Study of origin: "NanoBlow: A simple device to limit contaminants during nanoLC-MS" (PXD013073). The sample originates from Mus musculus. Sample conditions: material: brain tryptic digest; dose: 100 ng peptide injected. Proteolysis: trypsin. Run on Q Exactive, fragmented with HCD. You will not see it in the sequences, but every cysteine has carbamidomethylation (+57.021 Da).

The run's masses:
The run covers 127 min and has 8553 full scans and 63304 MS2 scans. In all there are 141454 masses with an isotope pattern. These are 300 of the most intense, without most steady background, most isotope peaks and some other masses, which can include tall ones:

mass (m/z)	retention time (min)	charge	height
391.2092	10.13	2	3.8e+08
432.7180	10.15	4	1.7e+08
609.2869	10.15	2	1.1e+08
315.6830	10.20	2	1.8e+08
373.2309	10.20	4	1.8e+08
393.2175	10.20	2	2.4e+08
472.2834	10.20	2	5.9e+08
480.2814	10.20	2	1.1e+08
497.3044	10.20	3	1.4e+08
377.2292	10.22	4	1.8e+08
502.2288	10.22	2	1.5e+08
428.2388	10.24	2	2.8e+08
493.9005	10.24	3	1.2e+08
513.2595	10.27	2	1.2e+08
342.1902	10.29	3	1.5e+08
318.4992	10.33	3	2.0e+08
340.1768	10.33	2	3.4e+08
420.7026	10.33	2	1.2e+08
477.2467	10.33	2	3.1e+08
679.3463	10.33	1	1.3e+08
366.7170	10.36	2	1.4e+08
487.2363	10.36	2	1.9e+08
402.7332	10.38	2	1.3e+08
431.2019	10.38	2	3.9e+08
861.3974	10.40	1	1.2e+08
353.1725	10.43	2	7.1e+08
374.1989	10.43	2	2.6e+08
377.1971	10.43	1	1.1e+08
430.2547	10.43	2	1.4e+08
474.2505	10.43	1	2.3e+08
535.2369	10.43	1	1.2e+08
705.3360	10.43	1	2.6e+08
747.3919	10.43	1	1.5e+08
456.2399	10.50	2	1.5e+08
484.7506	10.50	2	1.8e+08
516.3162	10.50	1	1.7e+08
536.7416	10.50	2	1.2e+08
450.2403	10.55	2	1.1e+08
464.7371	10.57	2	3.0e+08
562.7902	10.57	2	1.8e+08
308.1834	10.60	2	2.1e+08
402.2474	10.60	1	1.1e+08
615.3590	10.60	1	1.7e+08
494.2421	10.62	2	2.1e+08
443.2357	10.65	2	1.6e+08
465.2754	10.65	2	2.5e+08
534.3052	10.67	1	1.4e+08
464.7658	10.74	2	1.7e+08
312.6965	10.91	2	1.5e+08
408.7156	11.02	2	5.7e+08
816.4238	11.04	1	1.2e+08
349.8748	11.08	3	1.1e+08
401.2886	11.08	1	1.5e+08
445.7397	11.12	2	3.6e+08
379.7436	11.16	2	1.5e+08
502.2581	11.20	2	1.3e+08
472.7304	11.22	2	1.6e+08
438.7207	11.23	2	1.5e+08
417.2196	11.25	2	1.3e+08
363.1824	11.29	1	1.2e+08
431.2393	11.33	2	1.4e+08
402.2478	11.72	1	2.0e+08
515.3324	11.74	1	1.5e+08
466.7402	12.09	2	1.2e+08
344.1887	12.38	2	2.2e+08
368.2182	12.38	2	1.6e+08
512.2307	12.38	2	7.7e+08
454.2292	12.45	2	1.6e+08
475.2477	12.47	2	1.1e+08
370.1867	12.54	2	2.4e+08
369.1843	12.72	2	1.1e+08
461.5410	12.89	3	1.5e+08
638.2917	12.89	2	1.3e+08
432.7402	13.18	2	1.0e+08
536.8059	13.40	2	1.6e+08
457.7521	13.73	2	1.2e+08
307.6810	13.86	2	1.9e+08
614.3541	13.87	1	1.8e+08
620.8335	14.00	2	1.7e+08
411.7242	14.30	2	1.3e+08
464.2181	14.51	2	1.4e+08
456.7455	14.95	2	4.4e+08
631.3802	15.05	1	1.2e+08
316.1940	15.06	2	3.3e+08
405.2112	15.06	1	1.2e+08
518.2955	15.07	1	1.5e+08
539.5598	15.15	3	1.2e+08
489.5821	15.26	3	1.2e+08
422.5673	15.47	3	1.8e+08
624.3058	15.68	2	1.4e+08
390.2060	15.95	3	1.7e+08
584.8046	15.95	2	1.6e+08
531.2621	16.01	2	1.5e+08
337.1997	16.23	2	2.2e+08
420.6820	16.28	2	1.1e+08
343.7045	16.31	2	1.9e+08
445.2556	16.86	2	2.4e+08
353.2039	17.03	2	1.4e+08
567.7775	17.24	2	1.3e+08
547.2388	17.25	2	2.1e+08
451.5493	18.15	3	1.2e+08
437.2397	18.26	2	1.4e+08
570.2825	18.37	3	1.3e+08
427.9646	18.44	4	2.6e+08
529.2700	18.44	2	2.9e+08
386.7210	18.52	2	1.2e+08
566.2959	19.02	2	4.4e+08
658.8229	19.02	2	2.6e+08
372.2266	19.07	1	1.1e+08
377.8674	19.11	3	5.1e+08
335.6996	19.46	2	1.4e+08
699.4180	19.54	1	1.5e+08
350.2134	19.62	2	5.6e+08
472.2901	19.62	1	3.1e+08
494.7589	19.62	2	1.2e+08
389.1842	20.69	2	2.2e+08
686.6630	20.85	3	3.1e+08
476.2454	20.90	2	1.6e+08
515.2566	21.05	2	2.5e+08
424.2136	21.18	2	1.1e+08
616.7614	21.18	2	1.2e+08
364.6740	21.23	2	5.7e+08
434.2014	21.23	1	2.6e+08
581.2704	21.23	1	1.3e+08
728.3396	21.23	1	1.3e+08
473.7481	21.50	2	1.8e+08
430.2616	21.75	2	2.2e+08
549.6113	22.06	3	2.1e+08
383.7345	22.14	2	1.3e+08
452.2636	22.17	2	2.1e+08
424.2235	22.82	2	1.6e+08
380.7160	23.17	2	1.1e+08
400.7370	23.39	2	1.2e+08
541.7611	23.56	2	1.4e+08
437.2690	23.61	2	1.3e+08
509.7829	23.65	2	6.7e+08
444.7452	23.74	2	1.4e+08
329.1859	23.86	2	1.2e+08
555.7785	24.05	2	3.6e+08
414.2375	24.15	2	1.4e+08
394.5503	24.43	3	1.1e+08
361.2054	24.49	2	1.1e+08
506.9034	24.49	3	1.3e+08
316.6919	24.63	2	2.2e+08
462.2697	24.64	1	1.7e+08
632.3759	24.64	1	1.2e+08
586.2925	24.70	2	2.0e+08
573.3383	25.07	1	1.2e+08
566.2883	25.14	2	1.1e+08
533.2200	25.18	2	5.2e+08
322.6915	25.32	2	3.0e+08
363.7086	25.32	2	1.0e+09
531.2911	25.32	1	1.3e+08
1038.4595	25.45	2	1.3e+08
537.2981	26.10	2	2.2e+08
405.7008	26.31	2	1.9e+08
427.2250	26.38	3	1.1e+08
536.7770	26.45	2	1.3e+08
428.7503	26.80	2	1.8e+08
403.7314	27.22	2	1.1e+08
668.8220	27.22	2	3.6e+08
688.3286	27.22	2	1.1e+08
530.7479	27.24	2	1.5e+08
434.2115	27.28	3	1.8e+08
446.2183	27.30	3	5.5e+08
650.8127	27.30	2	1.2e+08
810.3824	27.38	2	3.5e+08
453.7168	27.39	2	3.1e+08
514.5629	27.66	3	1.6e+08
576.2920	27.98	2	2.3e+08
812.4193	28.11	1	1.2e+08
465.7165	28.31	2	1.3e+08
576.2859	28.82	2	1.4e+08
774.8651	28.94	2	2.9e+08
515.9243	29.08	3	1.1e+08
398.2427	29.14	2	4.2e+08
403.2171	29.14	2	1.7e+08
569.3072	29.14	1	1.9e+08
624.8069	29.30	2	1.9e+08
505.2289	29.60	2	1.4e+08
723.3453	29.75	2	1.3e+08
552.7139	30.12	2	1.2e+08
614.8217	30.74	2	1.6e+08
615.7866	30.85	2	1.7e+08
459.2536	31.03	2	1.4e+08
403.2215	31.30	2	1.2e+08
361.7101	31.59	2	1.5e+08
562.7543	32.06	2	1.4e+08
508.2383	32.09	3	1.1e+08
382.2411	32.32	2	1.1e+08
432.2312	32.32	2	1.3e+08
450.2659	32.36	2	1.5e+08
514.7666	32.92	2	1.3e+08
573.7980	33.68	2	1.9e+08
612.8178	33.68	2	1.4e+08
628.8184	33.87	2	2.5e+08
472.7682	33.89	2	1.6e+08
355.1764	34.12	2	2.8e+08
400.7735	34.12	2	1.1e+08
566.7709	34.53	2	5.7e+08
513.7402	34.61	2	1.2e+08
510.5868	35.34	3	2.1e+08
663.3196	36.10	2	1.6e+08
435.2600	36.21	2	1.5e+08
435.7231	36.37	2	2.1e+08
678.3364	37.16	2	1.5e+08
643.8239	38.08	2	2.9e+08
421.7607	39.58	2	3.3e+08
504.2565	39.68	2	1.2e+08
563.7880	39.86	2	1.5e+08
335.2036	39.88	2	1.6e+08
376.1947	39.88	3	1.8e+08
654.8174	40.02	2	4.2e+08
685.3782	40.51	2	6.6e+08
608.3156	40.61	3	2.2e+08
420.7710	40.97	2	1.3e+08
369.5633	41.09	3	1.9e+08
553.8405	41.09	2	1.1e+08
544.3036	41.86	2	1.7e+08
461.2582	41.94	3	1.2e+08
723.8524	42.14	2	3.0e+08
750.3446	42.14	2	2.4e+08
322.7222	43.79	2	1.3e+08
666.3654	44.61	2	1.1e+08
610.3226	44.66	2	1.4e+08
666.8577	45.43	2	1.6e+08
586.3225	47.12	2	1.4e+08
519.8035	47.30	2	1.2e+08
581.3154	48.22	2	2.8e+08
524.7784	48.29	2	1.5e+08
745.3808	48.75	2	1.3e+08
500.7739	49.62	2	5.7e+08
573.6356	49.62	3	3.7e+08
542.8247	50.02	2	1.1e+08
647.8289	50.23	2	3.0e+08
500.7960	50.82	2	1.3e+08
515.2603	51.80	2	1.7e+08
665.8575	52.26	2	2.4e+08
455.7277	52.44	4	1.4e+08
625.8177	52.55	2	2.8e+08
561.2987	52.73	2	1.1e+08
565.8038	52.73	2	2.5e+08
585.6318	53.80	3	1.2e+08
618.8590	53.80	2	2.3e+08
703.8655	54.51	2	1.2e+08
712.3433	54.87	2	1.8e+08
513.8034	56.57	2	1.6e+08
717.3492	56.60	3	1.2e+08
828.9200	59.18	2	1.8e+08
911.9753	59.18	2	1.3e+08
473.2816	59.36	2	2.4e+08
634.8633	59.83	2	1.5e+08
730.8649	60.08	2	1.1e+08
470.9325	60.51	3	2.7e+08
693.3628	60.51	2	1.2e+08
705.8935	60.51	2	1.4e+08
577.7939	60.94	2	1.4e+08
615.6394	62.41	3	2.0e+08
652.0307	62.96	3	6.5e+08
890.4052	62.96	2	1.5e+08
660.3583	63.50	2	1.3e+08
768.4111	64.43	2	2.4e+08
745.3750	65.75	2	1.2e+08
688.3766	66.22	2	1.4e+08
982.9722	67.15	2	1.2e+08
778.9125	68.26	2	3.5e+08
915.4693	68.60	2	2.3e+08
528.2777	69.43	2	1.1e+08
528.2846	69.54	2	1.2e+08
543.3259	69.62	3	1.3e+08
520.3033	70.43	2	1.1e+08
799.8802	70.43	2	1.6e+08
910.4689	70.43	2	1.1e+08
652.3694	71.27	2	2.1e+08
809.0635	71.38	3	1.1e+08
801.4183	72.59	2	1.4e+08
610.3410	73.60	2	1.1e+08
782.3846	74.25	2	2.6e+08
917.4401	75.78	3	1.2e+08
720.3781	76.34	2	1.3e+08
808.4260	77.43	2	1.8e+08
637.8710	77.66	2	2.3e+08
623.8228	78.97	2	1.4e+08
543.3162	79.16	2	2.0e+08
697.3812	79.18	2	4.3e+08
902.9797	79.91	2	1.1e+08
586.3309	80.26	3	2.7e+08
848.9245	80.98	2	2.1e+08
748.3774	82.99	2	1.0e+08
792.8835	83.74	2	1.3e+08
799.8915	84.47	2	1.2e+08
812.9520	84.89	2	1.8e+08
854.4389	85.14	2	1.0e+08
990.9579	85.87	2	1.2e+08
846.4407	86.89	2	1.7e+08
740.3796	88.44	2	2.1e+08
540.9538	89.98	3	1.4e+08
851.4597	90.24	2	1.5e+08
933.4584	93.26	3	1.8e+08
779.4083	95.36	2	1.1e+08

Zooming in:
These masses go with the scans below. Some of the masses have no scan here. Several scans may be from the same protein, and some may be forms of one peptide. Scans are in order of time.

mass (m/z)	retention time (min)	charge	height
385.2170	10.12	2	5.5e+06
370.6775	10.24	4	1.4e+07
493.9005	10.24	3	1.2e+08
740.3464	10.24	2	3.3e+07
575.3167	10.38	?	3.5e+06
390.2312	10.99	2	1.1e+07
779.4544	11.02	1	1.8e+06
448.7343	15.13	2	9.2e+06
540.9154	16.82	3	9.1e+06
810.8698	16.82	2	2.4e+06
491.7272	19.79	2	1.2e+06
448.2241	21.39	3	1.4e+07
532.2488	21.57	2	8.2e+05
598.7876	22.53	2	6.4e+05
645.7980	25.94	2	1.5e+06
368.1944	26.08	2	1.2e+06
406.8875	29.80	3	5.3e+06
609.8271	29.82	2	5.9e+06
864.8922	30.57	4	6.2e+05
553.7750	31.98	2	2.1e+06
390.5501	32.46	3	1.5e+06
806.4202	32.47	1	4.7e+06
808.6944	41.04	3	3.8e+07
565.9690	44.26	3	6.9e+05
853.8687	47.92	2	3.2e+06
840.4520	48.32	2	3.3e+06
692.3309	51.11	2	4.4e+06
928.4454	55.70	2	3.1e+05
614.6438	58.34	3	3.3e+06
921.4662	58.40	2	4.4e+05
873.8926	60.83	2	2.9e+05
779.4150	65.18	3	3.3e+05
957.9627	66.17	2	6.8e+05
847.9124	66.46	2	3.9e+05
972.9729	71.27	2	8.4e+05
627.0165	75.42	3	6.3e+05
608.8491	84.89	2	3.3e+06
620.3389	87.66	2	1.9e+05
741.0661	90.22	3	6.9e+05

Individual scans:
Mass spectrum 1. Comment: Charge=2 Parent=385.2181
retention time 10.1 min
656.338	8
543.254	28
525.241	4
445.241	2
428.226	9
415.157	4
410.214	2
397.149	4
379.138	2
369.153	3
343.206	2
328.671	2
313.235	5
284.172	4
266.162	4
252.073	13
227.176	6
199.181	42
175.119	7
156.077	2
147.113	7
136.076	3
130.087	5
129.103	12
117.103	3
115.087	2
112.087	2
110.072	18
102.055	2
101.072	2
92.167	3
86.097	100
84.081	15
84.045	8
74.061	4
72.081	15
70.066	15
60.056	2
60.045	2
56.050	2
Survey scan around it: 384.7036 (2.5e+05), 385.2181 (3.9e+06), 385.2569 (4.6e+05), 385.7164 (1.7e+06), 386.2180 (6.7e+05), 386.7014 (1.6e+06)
Ion assignments:
60.05	S immonium
84.08	K-NH3 immonium
86.10	L/I immonium
110.07	H immonium
129.10	y1-H2O
130.09	y1-NH3
147.11	y1
199.18	a2
227.18	b2
266.16	y2-H2O
284.17	y2
328.67	y6²⁺
397.15	internal DGSH
410.21	y4-H2O
428.23	y4
525.24	y5-H2O
543.25	y5
656.34	y6
Candidate peptides:
  LIDGSHK (confidence 99%)

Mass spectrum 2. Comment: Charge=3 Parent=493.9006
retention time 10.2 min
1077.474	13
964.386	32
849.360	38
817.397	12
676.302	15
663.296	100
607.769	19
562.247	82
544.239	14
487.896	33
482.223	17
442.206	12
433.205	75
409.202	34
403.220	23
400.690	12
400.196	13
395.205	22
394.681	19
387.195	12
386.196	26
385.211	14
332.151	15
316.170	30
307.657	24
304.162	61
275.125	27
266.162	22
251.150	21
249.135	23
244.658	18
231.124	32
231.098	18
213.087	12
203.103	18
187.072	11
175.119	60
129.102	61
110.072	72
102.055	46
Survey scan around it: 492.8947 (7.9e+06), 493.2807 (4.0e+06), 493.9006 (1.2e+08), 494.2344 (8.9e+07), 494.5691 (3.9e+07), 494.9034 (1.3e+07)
Ion assignments:
102.06	E immonium
110.07	H immonium
175.12	y1
187.07	internal GE
203.10	internal ET-CO
213.09	internal ET-H2O
231.10	internal ET
249.14	b2-NH3
251.15	internal HL
266.16	b2
275.13	internal HH
304.16	y2
307.66	b5-NH3²⁺
316.17	b5²⁺
332.15	y5²⁺
385.21	b3-H2O
386.20	b3-NH3
400.20	b7-H2O²⁺
400.69	b7-NH3²⁺
403.22	b3
409.20	b7²⁺
433.21	y3
487.90	parent-H2O³⁺
544.24	y4-H2O
562.25	y4
607.77	y10²⁺
663.30	y5
676.30	y11²⁺
817.40	b7
849.36	y7
964.39	y8
1077.47	y9
Candidate peptides:
  KHHLDGETEEER (confidence 99%)

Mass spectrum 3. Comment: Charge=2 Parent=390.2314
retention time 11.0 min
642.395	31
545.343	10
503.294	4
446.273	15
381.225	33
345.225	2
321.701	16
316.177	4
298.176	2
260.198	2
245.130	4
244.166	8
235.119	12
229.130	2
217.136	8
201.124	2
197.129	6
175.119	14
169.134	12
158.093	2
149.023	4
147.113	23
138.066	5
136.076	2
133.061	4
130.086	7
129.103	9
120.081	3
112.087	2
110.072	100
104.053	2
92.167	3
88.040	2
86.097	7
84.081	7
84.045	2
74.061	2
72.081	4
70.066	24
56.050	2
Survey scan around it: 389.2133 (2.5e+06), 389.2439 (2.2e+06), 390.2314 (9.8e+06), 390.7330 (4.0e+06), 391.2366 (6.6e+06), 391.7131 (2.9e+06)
Ion assignments:
70.07	P immonium
72.08	V immonium
74.06	T immonium
110.07	H immonium
112.09	R-NH3 immonium
158.09	y1-NH3
169.13	internal PV-CO
175.12	y1
197.13	internal PV
201.12	internal VT
229.13	y2-NH3
235.12	b2
298.18	internal PVT
316.18	b3-H2O
321.70	y6²⁺
345.23	y3
381.23	parent-H2O²⁺
446.27	y4
545.34	y5
642.40	y6
Candidate peptides:
  HPVTVAR (confidence 99%)

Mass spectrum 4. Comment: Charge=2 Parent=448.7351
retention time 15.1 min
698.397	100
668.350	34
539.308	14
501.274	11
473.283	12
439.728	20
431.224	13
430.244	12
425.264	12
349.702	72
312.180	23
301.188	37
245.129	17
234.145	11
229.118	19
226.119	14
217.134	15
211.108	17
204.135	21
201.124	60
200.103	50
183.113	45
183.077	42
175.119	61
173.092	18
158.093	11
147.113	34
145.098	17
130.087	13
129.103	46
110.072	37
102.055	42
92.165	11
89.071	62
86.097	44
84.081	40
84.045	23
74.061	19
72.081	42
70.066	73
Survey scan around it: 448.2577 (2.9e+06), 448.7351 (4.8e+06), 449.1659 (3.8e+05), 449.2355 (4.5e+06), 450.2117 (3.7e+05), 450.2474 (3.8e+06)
Ion assignments:
72.08	V immonium
84.05	E-H2O immonium
86.10	L/I immonium
102.06	a1
110.07	H immonium
158.09	y1-NH3
175.12	y1
201.12	a2
211.11	b2-H2O
229.12	b2
312.18	y2
425.26	y3
439.73	parent-H2O²⁺
668.35	y5
Candidate peptides:
  EVNEIHR (confidence 90%)

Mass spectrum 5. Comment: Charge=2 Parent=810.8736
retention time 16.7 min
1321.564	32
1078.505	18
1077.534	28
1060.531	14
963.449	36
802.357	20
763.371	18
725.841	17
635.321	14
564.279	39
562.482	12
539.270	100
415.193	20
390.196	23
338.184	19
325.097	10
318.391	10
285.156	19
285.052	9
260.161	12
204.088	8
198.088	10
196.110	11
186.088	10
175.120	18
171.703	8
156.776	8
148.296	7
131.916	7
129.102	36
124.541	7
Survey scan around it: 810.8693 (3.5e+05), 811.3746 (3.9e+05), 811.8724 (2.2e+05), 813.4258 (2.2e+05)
Ion assignments:
175.12	y1
338.18	y2
415.19	b4
564.28	y4
635.32	y5
763.37	y6
802.36	parent-NH3²⁺
963.45	y8
1321.56	y11
Candidate peptides:
  NGKDQDAEQAPEYR (confidence 99%)

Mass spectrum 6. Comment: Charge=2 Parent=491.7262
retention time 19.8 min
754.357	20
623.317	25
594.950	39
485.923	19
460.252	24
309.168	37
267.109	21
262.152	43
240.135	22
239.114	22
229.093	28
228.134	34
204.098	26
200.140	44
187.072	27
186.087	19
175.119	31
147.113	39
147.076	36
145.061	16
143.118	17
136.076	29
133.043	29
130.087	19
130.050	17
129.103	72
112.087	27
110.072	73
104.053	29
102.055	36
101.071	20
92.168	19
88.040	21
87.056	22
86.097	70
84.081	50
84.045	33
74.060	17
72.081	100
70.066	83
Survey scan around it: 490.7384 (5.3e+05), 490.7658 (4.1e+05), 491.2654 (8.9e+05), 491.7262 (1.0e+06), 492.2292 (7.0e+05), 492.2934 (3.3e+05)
Ion assignments:
70.07	P immonium
74.06	T immonium
87.06	a1
104.05	M immonium
112.09	R-NH3 immonium
136.08	Y immonium
175.12	y1
229.09	b2
460.25	y4
623.32	y5
754.36	y6
Candidate peptides:
  NNMYSTPR (confidence 99%)

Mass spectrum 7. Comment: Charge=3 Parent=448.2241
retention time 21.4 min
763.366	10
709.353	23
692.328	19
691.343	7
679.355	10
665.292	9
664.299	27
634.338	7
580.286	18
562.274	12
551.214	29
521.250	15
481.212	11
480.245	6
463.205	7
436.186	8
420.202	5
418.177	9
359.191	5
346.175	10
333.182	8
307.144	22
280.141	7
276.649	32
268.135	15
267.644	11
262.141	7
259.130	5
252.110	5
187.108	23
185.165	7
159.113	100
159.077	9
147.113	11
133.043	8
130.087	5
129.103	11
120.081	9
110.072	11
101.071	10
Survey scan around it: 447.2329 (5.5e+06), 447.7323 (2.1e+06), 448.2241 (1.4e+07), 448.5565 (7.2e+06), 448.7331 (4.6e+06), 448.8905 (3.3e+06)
Ion assignments:
110.07	H immonium
129.10	y1-H2O
130.09	y1-NH3
133.04	C(cam) immonium
147.11	y1
280.14	b3
307.14	y2
418.18	y3-H2O
436.19	y3
463.21	b5-H2O
481.21	b5
551.21	y4
562.27	b6-H2O
580.29	b6
664.30	y5
679.36	b7
763.37	y6
Candidate peptides:
  AAHNSVVIDECK (confidence 99%)

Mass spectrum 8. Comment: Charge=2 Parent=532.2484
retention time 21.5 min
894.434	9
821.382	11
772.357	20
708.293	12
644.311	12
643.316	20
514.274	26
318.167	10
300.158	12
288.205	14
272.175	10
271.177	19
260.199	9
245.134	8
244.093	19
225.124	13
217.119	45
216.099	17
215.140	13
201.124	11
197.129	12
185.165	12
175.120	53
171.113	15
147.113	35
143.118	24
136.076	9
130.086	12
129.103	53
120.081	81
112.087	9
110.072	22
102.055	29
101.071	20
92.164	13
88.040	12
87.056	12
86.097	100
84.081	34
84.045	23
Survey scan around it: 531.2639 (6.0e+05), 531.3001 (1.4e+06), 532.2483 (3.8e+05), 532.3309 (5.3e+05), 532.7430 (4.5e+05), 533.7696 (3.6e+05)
Ion assignments:
84.05	E-H2O immonium
102.06	E immonium
112.09	R-NH3 immonium
120.08	F immonium
175.12	y1
244.09	internal EGG
272.18	y2
514.27	y6
643.32	y7
772.36	y8
Candidate peptides:
  SGFEEGGAGPR (confidence 99%)

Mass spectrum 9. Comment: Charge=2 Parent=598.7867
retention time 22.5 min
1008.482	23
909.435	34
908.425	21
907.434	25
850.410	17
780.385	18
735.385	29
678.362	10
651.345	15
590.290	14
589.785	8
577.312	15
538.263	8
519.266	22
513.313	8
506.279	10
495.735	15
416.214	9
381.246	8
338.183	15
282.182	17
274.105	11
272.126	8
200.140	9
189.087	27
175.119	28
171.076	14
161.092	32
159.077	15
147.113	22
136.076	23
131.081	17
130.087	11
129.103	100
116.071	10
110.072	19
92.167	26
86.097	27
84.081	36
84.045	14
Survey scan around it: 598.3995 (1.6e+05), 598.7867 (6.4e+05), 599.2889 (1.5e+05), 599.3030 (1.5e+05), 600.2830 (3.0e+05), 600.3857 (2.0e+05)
Ion assignments:
161.09	a2
171.08	b2-H2O
175.12	y1
189.09	b2
272.13	b3-H2O
274.11	internal TGD
495.74	y10-H2O²⁺
506.28	y4
577.31	y5
678.36	y6
735.39	y7
850.41	y8
907.43	y9
1008.48	y10
Candidate peptides:
  TSTGDGTAMVTR (confidence 99%)

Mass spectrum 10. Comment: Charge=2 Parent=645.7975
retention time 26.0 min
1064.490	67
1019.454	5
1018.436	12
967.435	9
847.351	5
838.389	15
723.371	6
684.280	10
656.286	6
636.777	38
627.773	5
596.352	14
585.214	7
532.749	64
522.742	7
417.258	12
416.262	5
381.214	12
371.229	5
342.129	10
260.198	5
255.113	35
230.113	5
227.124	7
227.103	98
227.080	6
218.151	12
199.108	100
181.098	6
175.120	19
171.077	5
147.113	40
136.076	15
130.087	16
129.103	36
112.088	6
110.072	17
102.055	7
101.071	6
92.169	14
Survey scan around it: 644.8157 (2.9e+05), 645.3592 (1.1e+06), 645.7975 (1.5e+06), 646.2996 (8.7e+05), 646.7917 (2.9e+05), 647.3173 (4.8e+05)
Ion assignments:
102.06	E immonium
129.10	y1-H2O
130.09	y1-NH3
136.08	Y immonium
147.11	y1
199.11	a2
218.15	y2
227.10	b2
342.13	internal PED
381.21	y3
532.75	y9²⁺
585.21	internal PEDEN
684.28	internal PEDENV
723.37	y6
838.39	y7
967.44	y8
1064.49	y9
Candidate peptides:
  PEPEDENVYAK (confidence 99%)

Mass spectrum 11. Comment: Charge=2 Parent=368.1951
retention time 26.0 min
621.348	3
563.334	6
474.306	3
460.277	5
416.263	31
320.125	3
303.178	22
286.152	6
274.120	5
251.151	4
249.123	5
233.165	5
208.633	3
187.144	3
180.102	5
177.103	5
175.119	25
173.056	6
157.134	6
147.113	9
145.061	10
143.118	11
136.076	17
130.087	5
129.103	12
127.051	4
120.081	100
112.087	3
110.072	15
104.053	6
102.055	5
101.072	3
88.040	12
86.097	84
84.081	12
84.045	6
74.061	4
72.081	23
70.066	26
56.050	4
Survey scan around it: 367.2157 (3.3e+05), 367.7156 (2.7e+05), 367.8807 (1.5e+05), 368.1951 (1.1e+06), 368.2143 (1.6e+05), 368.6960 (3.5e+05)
Ion assignments:
74.06	T immonium
86.10	L/I immonium
104.05	M immonium
112.09	R-NH3 immonium
175.12	y1
208.63	y4²⁺
286.15	y3-NH3
303.18	y3
320.13	b3
416.26	y4
Candidate peptides:
  SMTLAGR (confidence 80%)

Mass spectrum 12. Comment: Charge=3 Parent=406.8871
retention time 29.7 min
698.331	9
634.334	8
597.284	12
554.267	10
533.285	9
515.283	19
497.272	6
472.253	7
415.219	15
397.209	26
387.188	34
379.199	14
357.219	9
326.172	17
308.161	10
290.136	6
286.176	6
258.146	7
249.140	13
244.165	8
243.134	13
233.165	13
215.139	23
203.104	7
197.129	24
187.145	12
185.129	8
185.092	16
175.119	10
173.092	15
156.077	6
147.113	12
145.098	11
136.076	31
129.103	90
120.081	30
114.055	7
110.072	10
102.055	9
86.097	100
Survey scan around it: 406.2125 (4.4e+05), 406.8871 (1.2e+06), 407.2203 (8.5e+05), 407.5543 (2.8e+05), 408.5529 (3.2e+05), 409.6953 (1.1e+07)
Ion assignments:
86.10	L/I immonium
102.06	E immonium
110.07	H immonium
129.10	y1-H2O
147.11	y1
185.09	y3²⁺
187.15	a2
197.13	b2-H2O
215.14	b2
249.14	y4²⁺
326.17	b3-H2O
497.27	y4
634.33	y5
Candidate peptides:
  TIEQIHKEAK, carrying a sodium ion in place of a proton (+21.982 Da) at an undetermined site (confidence 90%)

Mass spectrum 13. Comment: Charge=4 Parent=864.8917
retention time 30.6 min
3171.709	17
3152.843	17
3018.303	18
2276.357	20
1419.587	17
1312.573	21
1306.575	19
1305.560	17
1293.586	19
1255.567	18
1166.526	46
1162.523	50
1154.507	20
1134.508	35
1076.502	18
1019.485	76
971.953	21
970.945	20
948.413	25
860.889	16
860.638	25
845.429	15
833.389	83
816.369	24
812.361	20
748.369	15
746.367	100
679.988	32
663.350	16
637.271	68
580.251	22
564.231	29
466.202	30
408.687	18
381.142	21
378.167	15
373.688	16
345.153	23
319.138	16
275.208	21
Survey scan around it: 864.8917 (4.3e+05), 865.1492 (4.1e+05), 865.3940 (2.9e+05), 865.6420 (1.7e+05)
Ion assignments:
275.21	y2
319.14	b6²⁺
373.69	y7²⁺
408.69	b8-NH3²⁺
466.20	b4
580.25	b5
637.27	b6
679.99	y21³⁺
746.37	y7
816.37	b8-NH3
833.39	b8
845.43	y8
860.64	parent-NH3⁴⁺
860.89	parent-NH3⁴⁺ 13C
948.41	b9
970.95	y20²⁺
1019.49	y21²⁺
1076.50	y22²⁺
1154.51	b24-NH3²⁺
1162.52	y24²⁺
1305.56	b13
1306.58	b27²⁺
1312.57	y27²⁺
1419.59	b14
Candidate peptides:
  HAEQNGPVDGQGDNPGSQAAEHGADTAVPSDGDKK (confidence 90%)

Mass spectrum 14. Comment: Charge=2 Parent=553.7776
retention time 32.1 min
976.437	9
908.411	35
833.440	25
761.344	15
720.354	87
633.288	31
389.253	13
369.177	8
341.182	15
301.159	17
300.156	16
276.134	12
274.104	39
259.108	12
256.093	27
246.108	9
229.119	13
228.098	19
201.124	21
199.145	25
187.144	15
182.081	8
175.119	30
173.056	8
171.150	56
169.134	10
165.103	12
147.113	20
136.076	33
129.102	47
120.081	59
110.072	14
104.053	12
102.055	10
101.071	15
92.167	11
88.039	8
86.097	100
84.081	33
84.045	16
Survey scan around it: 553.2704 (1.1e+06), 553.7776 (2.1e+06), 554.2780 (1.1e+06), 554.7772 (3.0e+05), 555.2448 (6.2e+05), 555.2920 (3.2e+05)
Ion assignments:
84.05	E-H2O immonium
101.07	Q immonium
102.06	E immonium
120.08	F immonium
171.15	a2
175.12	y1
199.15	b2
633.29	y5
761.34	y6
908.41	y7
Candidate peptides:
  VVFQAEEER (confidence 85%)
Apparently also in the isolation window: DGTISEDTIR (2+, m/z 553.77): b2 173.06, b3 274.10, y3 389.25, y6 720.35, y7 833.44

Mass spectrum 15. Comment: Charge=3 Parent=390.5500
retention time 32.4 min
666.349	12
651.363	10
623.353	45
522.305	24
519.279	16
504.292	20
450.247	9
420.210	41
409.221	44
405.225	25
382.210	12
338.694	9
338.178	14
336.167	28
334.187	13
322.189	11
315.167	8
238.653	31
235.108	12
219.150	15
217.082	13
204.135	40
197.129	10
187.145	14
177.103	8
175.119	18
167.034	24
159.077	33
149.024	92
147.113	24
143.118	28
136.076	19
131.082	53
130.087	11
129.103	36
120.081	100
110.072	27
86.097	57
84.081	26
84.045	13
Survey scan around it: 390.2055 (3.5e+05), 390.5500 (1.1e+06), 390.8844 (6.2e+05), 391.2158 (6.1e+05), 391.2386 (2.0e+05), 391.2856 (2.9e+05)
Ion assignments:
84.05	E-H2O immonium
84.08	K-NH3 immonium
110.07	H immonium
120.08	F immonium
129.10	y1-H2O
130.09	y1-NH3
147.11	y1
197.13	b2
204.14	y2
315.17	y3-H2O
334.19	b3
405.23	b4
420.21	y4
504.29	b5
519.28	y5
651.36	b6
666.35	y6
Candidate peptides:
  PVHAVFVSEGK (confidence 99%)

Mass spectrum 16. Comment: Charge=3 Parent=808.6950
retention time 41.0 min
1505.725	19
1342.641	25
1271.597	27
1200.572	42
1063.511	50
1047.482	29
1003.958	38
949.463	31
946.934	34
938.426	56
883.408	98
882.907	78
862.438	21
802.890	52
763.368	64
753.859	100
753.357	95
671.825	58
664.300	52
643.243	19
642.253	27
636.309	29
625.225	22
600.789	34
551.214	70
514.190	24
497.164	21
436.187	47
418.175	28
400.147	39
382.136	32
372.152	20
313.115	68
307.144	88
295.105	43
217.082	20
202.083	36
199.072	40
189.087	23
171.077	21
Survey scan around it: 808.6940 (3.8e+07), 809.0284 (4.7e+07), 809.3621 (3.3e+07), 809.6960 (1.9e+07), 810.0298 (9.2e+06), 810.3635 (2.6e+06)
Against scan 7, this peptide measures about 1081.41 Da heavier. Recurring here: scan 7's y2, y3, y4, y5 and y6.
Ion assignments:
189.09	a2
199.07	b2-H2O
202.08	internal SN
217.08	b2
307.14	y2
313.12	b3-H2O
400.15	b4-H2O
418.18	y3-H2O
436.19	y3
514.19	b5-H2O
551.21	y4
600.79	y10²⁺
636.31	y11²⁺
642.25	b6-H2O
664.30	y5
671.83	y12²⁺
753.36	y13²⁺
753.86	y13²⁺ 13C
763.37	y6
802.89	y14²⁺
862.44	y7
882.91	y15²⁺
883.41	y15²⁺ 13C
938.43	y16-NH3²⁺
946.93	y16²⁺
949.46	y8
1003.96	y17²⁺
1047.48	y18²⁺
1063.51	y9
1200.57	y10
1271.60	y11
1342.64	y12
Candidate peptides:
  ESNSNQCVYAAHNSVVIDECK (confidence 99%)

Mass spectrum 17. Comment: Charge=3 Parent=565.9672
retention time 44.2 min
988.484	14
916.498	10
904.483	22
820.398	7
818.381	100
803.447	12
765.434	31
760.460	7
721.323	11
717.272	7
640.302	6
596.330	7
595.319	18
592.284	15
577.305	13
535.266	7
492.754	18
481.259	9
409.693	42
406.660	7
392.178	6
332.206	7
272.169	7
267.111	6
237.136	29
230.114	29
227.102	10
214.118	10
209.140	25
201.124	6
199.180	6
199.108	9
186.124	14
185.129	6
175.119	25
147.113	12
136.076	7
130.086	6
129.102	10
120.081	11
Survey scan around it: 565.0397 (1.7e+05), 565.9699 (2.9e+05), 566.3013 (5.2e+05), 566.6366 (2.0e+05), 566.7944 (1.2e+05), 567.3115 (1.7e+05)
Ion assignments:
136.08	Y immonium
175.12	y1
199.11	internal PE-CO
201.12	internal LS
209.14	a2
227.10	internal PE
237.14	b2
332.21	b3-H2O
409.69	y6²⁺
577.31	b6-H2O
592.28	y4
595.32	b6
721.32	y5
818.38	y6
988.48	y8
Candidate peptides:
  HVLSGTLGIPEH[Oxidation]TYR (confidence 70%)

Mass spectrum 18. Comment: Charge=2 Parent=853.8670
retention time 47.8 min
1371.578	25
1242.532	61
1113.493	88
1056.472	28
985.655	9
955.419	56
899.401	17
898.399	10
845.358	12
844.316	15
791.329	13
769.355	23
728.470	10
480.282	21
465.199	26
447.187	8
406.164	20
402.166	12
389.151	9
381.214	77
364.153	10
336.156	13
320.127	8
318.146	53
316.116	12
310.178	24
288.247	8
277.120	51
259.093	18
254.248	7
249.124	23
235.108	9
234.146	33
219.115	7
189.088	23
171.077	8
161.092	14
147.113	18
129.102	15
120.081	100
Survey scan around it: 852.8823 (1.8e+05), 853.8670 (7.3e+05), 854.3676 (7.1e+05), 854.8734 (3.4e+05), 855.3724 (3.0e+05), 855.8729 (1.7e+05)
Ion assignments:
120.08	F immonium
129.10	y1-H2O
147.11	y1
161.09	a2
171.08	b2-H2O
189.09	b2
234.15	y2
235.11	internal SF
249.12	internal FE-CO
259.09	internal EE
277.12	internal FE
316.12	internal EEG
318.15	b3-H2O
336.16	b3
364.15	internal SFE
381.21	y3
389.15	internal CEV
406.16	internal FEE
447.19	b4-H2O
465.20	b4
480.28	y4
769.36	y6
791.33	b8-H2O
845.36	parent-NH3²⁺
898.40	y7
955.42	y8
1056.47	y9
1113.49	y10
1242.53	y11
1371.58	y12
Candidate peptides:
  TSFEEGTGECEVFSK (confidence 99%)

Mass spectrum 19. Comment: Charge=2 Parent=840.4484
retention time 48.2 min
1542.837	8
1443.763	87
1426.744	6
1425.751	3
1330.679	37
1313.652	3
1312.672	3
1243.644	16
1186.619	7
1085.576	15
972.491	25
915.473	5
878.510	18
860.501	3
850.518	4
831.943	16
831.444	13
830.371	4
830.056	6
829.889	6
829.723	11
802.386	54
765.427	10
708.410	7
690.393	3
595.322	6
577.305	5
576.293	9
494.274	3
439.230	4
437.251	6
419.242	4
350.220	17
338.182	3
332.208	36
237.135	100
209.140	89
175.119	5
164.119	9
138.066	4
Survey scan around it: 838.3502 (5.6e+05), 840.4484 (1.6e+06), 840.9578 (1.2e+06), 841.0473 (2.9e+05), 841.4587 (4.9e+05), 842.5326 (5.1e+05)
Ion assignments:
175.12	y1
209.14	a2
237.14	b2
332.21	b3-H2O
338.18	y2
350.22	b3
419.24	b4-H2O
437.25	b4
439.23	y3
494.27	b5
576.29	y4
577.31	b6-H2O
595.32	b6
690.39	b7-H2O
708.41	b7
765.43	b8
802.39	y6
831.44	parent-H2O²⁺
831.94	parent-NH3²⁺
850.52	a9
860.50	b9-H2O
878.51	b9
915.47	y7
972.49	y8
1085.58	y9
1186.62	y10
1243.64	y11
1312.67	y12-H2O
1313.65	y12-NH3
1330.68	y12
1425.75	y13-H2O
1426.74	y13-NH3
1443.76	y13
1542.84	y14
Candidate peptides:
  HVLSGTLGIPEHTYR (confidence 99%)

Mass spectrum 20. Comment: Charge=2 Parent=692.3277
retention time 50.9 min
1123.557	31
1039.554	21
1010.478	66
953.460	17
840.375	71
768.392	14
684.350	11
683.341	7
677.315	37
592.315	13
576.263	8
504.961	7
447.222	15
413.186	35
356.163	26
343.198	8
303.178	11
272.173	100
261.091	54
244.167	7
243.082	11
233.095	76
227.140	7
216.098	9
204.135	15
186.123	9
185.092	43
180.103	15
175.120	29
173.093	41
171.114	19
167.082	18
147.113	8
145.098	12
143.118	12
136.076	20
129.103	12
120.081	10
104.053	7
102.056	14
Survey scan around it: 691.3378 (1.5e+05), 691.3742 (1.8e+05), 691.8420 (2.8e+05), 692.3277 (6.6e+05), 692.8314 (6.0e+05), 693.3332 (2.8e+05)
Ion assignments:
102.06	a1
104.05	M immonium
129.10	y1-H2O
136.08	Y immonium
143.12	internal LG-CO
147.11	y1
171.11	internal LG
186.12	y2-H2O
204.14	y2
233.10	a2
243.08	b2-H2O
261.09	b2
356.16	b3-H2O
413.19	b4-H2O
447.22	y4
576.26	y5
677.32	y6
840.38	y7
953.46	y8
1010.48	y9
1123.56	y10
Candidate peptides:
  EMLGLYTENEGK (confidence 99%)

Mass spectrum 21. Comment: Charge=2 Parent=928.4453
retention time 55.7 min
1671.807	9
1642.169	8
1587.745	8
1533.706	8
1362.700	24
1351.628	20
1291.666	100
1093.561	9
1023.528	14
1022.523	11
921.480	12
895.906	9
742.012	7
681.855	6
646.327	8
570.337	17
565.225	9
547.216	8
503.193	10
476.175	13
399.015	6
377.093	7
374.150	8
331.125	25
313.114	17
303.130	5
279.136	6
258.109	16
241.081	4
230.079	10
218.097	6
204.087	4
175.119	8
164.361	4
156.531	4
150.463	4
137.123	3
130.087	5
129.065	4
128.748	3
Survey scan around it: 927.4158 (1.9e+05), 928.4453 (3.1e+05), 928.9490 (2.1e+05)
Ion assignments:
175.12	y1
230.08	b2
303.13	a3
313.11	b3-H2O
331.13	b3
476.18	b4-H2O
547.22	b5-H2O
565.23	b5
570.34	y5
681.86	y13²⁺
921.48	y8
1022.52	y9
1023.53	y9 13C
1093.56	y10
1291.67	y12
1362.70	y13
Candidate peptides:
  N[Deamidated]NTYAPTATSYTPNLAR (confidence 60%)
  NN[Deamidated]TYAPTATSYTPNLAR (confidence 35%)

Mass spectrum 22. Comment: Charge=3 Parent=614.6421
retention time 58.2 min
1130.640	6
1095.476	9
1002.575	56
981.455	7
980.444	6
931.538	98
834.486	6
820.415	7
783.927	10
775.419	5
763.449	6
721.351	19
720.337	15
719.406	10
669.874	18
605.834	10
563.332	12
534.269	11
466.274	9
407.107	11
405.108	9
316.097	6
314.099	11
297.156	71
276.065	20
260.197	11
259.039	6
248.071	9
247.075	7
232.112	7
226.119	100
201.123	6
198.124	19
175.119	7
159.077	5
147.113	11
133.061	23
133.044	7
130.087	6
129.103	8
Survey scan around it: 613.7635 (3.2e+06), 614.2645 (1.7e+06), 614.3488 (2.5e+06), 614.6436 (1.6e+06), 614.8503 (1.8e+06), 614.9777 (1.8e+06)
Ion assignments:
129.10	y1-H2O
130.09	y1-NH3
133.04	C(cam) immonium
147.11	y1
248.07	a2
260.20	y2
276.07	b2
405.11	b3
669.87	y12²⁺
719.41	y13²⁺
775.42	y14-NH3²⁺
783.93	y14²⁺
Candidate peptides:
  DCEVTNDGHTIQVILK (confidence 90%)

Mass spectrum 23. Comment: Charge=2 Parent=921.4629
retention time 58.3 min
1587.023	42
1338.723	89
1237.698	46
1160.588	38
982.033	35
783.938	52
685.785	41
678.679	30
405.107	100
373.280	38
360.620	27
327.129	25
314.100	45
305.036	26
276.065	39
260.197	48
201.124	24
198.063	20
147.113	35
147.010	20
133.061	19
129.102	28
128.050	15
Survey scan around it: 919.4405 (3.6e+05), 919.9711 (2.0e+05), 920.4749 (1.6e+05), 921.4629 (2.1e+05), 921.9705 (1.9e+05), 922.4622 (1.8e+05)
The same neutral mass as scan 22, in a different charge state and at about the same time. Shared peaks include scan 22's b2, b3, y1, y2 and y14²⁺.
Ion assignments:
129.10	y1-H2O
147.11	y1
201.12	internal VT
260.20	y2
276.07	b2
373.28	y3
405.11	b3
685.79	b12²⁺
783.94	y14²⁺
1237.70	y11
1338.72	y12
Candidate peptides:
  DCEVTNDGHTIQVILK (confidence 99%)

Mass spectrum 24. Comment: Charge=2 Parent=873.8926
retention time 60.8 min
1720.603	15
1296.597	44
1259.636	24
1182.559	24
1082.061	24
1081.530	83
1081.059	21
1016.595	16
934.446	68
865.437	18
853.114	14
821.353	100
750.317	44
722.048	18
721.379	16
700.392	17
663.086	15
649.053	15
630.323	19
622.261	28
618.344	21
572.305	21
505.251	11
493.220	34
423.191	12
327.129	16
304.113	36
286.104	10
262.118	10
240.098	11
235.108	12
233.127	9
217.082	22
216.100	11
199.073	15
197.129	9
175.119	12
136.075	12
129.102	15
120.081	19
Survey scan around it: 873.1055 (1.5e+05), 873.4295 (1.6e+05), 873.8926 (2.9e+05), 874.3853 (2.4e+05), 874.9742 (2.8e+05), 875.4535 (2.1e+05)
Ion assignments:
120.08	F immonium
175.12	y1
216.10	internal NT
262.12	internal FN
286.10	b3-H2O
304.11	b3
493.22	y4
622.26	y5
750.32	y6
821.35	y7
934.45	y8
1182.56	y10
1296.60	y11
Candidate peptides:
  TSDFNTFLAQEGCTR (confidence 98%)

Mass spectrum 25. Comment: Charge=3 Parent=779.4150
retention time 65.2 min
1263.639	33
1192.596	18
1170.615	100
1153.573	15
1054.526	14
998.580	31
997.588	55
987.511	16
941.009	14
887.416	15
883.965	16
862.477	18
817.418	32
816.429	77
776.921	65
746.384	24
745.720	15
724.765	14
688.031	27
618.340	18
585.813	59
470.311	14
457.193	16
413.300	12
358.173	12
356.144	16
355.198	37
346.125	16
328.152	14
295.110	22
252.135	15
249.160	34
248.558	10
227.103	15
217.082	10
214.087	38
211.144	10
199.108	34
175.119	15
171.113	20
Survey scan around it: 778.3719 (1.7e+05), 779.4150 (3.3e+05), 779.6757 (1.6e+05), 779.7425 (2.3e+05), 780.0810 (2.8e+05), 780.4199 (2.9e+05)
Ion assignments:
171.11	a2
175.12	y1
199.11	b2
211.14	internal IP
227.10	internal PE
328.15	b3
355.20	internal PEK
356.14	internal PEE
457.19	b4
585.81	y11²⁺
745.72	y21³⁺
776.92	y15²⁺
816.43	y8
883.97	y17²⁺
1153.57	y11-NH3
1170.62	y11
1263.64	b12
Candidate peptides:
  TPEEIDVPATIPEKPGELSASR (confidence 90%)

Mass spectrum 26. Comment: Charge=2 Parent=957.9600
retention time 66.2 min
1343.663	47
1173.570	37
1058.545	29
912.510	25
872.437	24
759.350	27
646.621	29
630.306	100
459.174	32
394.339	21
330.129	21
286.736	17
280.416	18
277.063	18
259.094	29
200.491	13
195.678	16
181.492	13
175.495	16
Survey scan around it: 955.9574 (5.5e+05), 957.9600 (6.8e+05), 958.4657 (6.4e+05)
Ion assignments:
259.09	internal EE
330.13	b3
459.17	b4
630.31	y5
759.35	y6
872.44	y7
1058.55	y9
1173.57	y10
1343.66	y12
Candidate peptides:
  AEEELAVDSVLEPEQEK (confidence 99%)

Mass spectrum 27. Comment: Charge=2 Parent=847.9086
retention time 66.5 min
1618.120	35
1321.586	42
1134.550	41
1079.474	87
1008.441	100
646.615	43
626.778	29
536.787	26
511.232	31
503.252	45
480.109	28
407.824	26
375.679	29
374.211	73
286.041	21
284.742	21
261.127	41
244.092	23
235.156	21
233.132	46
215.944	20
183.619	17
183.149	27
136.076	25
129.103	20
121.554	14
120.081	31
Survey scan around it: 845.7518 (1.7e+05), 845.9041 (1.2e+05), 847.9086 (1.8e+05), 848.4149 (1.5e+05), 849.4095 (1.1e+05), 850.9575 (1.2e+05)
Ion assignments:
120.08	F immonium
233.13	a2
261.13	b2
374.21	b3
503.25	b4
1008.44	y9
1079.47	y10
1321.59	y12
Candidate peptides:
  M[Oxidation]ILEIAPTSDNDFGR (confidence 90%)

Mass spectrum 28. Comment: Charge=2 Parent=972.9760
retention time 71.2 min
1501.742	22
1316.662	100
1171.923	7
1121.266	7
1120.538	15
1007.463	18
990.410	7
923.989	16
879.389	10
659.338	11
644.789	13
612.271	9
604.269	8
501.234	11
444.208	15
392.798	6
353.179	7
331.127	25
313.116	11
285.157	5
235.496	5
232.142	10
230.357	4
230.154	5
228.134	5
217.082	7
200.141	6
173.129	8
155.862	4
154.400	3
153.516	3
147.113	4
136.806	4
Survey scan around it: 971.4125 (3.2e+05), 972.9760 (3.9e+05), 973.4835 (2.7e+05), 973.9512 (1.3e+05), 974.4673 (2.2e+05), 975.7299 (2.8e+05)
Ion assignments:
200.14	internal NL-CO
217.08	b2
228.13	internal NL
232.14	y2
285.16	internal NLG
313.12	b3-H2O
331.13	b3
444.21	b4
501.23	b5
604.27	y5
612.27	b6-NH3
879.39	y7
990.41	y8-NH3
1007.46	y8
1120.54	y9
1316.66	y11
1501.74	y13
Candidate peptides:
  DTNLGQPVIQQFEQDGR (confidence 99%)

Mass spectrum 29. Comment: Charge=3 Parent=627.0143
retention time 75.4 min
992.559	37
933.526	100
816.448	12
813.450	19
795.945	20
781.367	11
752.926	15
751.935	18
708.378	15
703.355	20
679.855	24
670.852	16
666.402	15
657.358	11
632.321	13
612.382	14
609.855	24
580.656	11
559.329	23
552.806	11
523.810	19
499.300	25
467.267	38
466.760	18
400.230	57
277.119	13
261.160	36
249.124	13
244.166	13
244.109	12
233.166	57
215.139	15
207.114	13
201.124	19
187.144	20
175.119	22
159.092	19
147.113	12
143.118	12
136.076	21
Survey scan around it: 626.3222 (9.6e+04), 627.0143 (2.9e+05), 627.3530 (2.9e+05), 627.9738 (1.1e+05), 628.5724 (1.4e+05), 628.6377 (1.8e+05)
Ion assignments:
175.12	y1
187.14	internal LT-CO
215.14	internal LT
400.23	y4
467.27	y9²⁺
499.30	y5
523.81	y10²⁺
559.33	y11²⁺
609.86	y12²⁺
612.38	y6
666.40	y13²⁺
751.94	y15²⁺
933.53	y9
Candidate peptides:
  AAFSGNLTALPSHLVPAGR (confidence 99%)

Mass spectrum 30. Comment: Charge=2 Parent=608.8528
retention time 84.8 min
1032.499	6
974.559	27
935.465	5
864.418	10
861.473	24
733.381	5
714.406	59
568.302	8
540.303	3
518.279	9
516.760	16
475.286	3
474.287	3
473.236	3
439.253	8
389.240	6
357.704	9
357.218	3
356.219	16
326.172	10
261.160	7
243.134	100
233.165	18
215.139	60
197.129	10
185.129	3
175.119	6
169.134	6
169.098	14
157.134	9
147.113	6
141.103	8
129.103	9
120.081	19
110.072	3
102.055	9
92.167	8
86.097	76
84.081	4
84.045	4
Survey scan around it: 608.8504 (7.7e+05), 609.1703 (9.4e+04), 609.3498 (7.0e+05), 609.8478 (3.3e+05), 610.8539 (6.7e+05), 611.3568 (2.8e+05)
Ion assignments:
84.05	E-H2O immonium
84.08	K-NH3 immonium
86.10	L/I immonium
102.06	E immonium
120.08	F immonium
129.10	y1-H2O
147.11	y1
169.13	internal PV-CO
197.13	internal PV
215.14	a2
233.17	internal LF-CO
243.13	b2
261.16	internal LF
326.17	internal PVE
356.22	b3
357.70	y6²⁺
389.24	y3
439.25	internal PVEL
518.28	y4
568.30	internal PVELE
714.41	y6
861.47	y7
974.56	y8
Candidate peptides:
  LELFPVELEK (confidence 85%)

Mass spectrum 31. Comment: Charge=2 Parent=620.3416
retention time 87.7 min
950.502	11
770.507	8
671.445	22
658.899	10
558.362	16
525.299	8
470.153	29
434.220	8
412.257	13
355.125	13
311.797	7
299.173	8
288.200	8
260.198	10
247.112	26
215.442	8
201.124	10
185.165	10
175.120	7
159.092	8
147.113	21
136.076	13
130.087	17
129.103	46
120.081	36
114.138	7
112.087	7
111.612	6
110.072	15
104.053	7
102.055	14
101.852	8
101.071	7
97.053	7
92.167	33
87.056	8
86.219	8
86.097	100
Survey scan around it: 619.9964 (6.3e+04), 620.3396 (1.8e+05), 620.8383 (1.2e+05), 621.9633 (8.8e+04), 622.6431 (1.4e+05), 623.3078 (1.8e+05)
Ion assignments:
86.10	L/I immonium
87.06	N immonium
101.07	Q immonium
102.06	E immonium
129.10	y1-H2O
130.09	y1-NH3
147.11	y1
260.20	y2
299.17	internal INA
355.13	b3
412.26	internal INAI
470.15	b4
558.36	y5
671.45	y6
770.51	y7
Candidate peptides:
  [Gln->pyro-Glu]-QENDVINAILK (confidence 99%)

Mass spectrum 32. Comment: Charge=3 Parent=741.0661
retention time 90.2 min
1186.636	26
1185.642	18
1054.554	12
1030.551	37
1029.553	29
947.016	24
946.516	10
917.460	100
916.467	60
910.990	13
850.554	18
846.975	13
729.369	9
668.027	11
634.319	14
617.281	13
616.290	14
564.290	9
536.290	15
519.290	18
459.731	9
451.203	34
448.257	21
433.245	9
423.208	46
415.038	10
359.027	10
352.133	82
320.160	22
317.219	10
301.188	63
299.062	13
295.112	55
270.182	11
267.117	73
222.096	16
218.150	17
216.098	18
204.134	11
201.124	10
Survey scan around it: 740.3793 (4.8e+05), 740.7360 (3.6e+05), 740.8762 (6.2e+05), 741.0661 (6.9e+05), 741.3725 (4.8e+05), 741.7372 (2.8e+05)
Ion assignments:
201.12	b2
218.15	y2
317.22	y3
850.55	y8
910.99	y16²⁺
946.52	y17²⁺
1054.55	y19²⁺
Candidate peptides:
  ISQ[Deamidated]AEEDDQQLLGHLLLVAK (confidence 50%)
  ISQAEEDDQQ[Deamidated]LLGHLLLVAK (confidence 15%)
  ISQAEEDDQ[Deamidated]QLLGHLLLVAK (confidence 15%)
  ISQAEEDDQQLLGHLLLVAK isolated at M+1 (confidence 10%)

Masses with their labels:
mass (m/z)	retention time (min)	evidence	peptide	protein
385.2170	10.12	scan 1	LIDGSHK	Gstm1 (or a close relative)
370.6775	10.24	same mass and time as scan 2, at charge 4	KHHLDGETEEER	Gstm1
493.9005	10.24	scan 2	KHHLDGETEEER	Gstm1
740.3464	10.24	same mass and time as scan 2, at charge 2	KHHLDGETEEER	Gstm1
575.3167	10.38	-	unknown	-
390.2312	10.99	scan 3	HPVTVAR	Vcan
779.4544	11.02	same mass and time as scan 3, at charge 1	HPVTVAR	Vcan
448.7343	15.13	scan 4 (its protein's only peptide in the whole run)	EVNEIHR	Parp14 (rests on one peptide)
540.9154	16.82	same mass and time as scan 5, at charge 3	NGKDQDAEQAPEYR	Mog
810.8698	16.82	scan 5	NGKDQDAEQAPEYR	Mog
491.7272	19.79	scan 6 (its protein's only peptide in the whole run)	NNMYSTPR	Grin2a (rests on one peptide)
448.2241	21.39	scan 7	AAHNSVVIDECK	Slc1a2
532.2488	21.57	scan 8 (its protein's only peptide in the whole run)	SGFEEGGAGPR	Gigyf1 (rests on one peptide)
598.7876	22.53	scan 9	TSTGDGTAMVTR	Sdha
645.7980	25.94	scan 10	PEPEDENVYAK	Ndufb11
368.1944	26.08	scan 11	SMTLAGR (uncertain)	Ralgapa1, if the peptide is right
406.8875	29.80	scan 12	TIEQIHKEAK + a sodium ion in place of a proton (+21.982 Da) (site open)	Eif4g3
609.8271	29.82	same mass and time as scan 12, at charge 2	TIEQIHKEAK + a sodium ion in place of a proton (+21.982 Da) (site open)	Eif4g3
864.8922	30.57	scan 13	HAEQNGPVDGQGDNPGSQAAEHGADTAVPSDGDKK	Hspa4
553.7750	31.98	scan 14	VVFQAEEER	Myo5a
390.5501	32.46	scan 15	PVHAVFVSEGK	Coro1a
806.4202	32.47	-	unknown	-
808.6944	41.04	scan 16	ESNSNQCVYAAHNSVVIDECK	Slc1a2
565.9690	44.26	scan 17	HVLSGTLGIPEH[Oxidation]TYR (uncertain)	Thy1, if the peptide is right
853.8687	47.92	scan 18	TSFEEGTGECEVFSK	Hspa4l
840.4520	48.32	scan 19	HVLSGTLGIPEHTYR	Thy1
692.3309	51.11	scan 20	EMLGLYTENEGK	a variant or close relative of Hspa4
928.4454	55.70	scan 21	N[Deamidated]NTYAPTATSYTPNLAR (site uncertain)	Gabra1
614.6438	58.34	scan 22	DCEVTNDGHTIQVILK	Ca8
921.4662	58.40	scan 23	DCEVTNDGHTIQVILK	Ca8
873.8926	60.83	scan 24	TSDFNTFLAQEGCTR	Chordc1
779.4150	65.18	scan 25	TPEEIDVPATIPEKPGELSASR	Rasgrf1
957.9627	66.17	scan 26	AEEELAVDSVLEPEQEK	Eif4g3
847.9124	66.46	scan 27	M[Oxidation]ILEIAPTSDNDFGR	Ncam2
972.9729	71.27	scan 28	DTNLGQPVIQQFEQDGR	F3
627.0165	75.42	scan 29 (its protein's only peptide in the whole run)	AAFSGNLTALPSHLVPAGR	Nwd2 (rests on one peptide)
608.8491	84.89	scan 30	LELFPVELEK	Ppp1r9b
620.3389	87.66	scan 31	[Gln->pyro-Glu]-QENDVINAILK	Ralgapa1
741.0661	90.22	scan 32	ISQ[Deamidated]AEEDDQQLLGHLLLVAK (modification uncertain)	Hint2

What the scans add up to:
- Scans 1 and 2: 2 peptides of Glutathione S-transferase Mu 1 (Gstm1, P10649). These scans cover residues 63-69 and 83-94 of its 218 residues. 1 of the peptides could also come from a close relative.
- Scans 7 and 16: 2 peptides of Excitatory amino acid transporter 2 (Slc1a2, P43006). These scans cover residues 529-549 of its 572 residues.
- Scans 12 and 26: 2 peptides of Eukaryotic translation initiation factor 4 gamma 3 (Eif4g3, Q80XI3). These scans cover residues 526-542 and 990-999 of its 1579 residues.
- Scans 13 and 20: 2 peptides of Heat shock 70 kDa protein 4 (Hspa4, Q61316) or of its close relatives.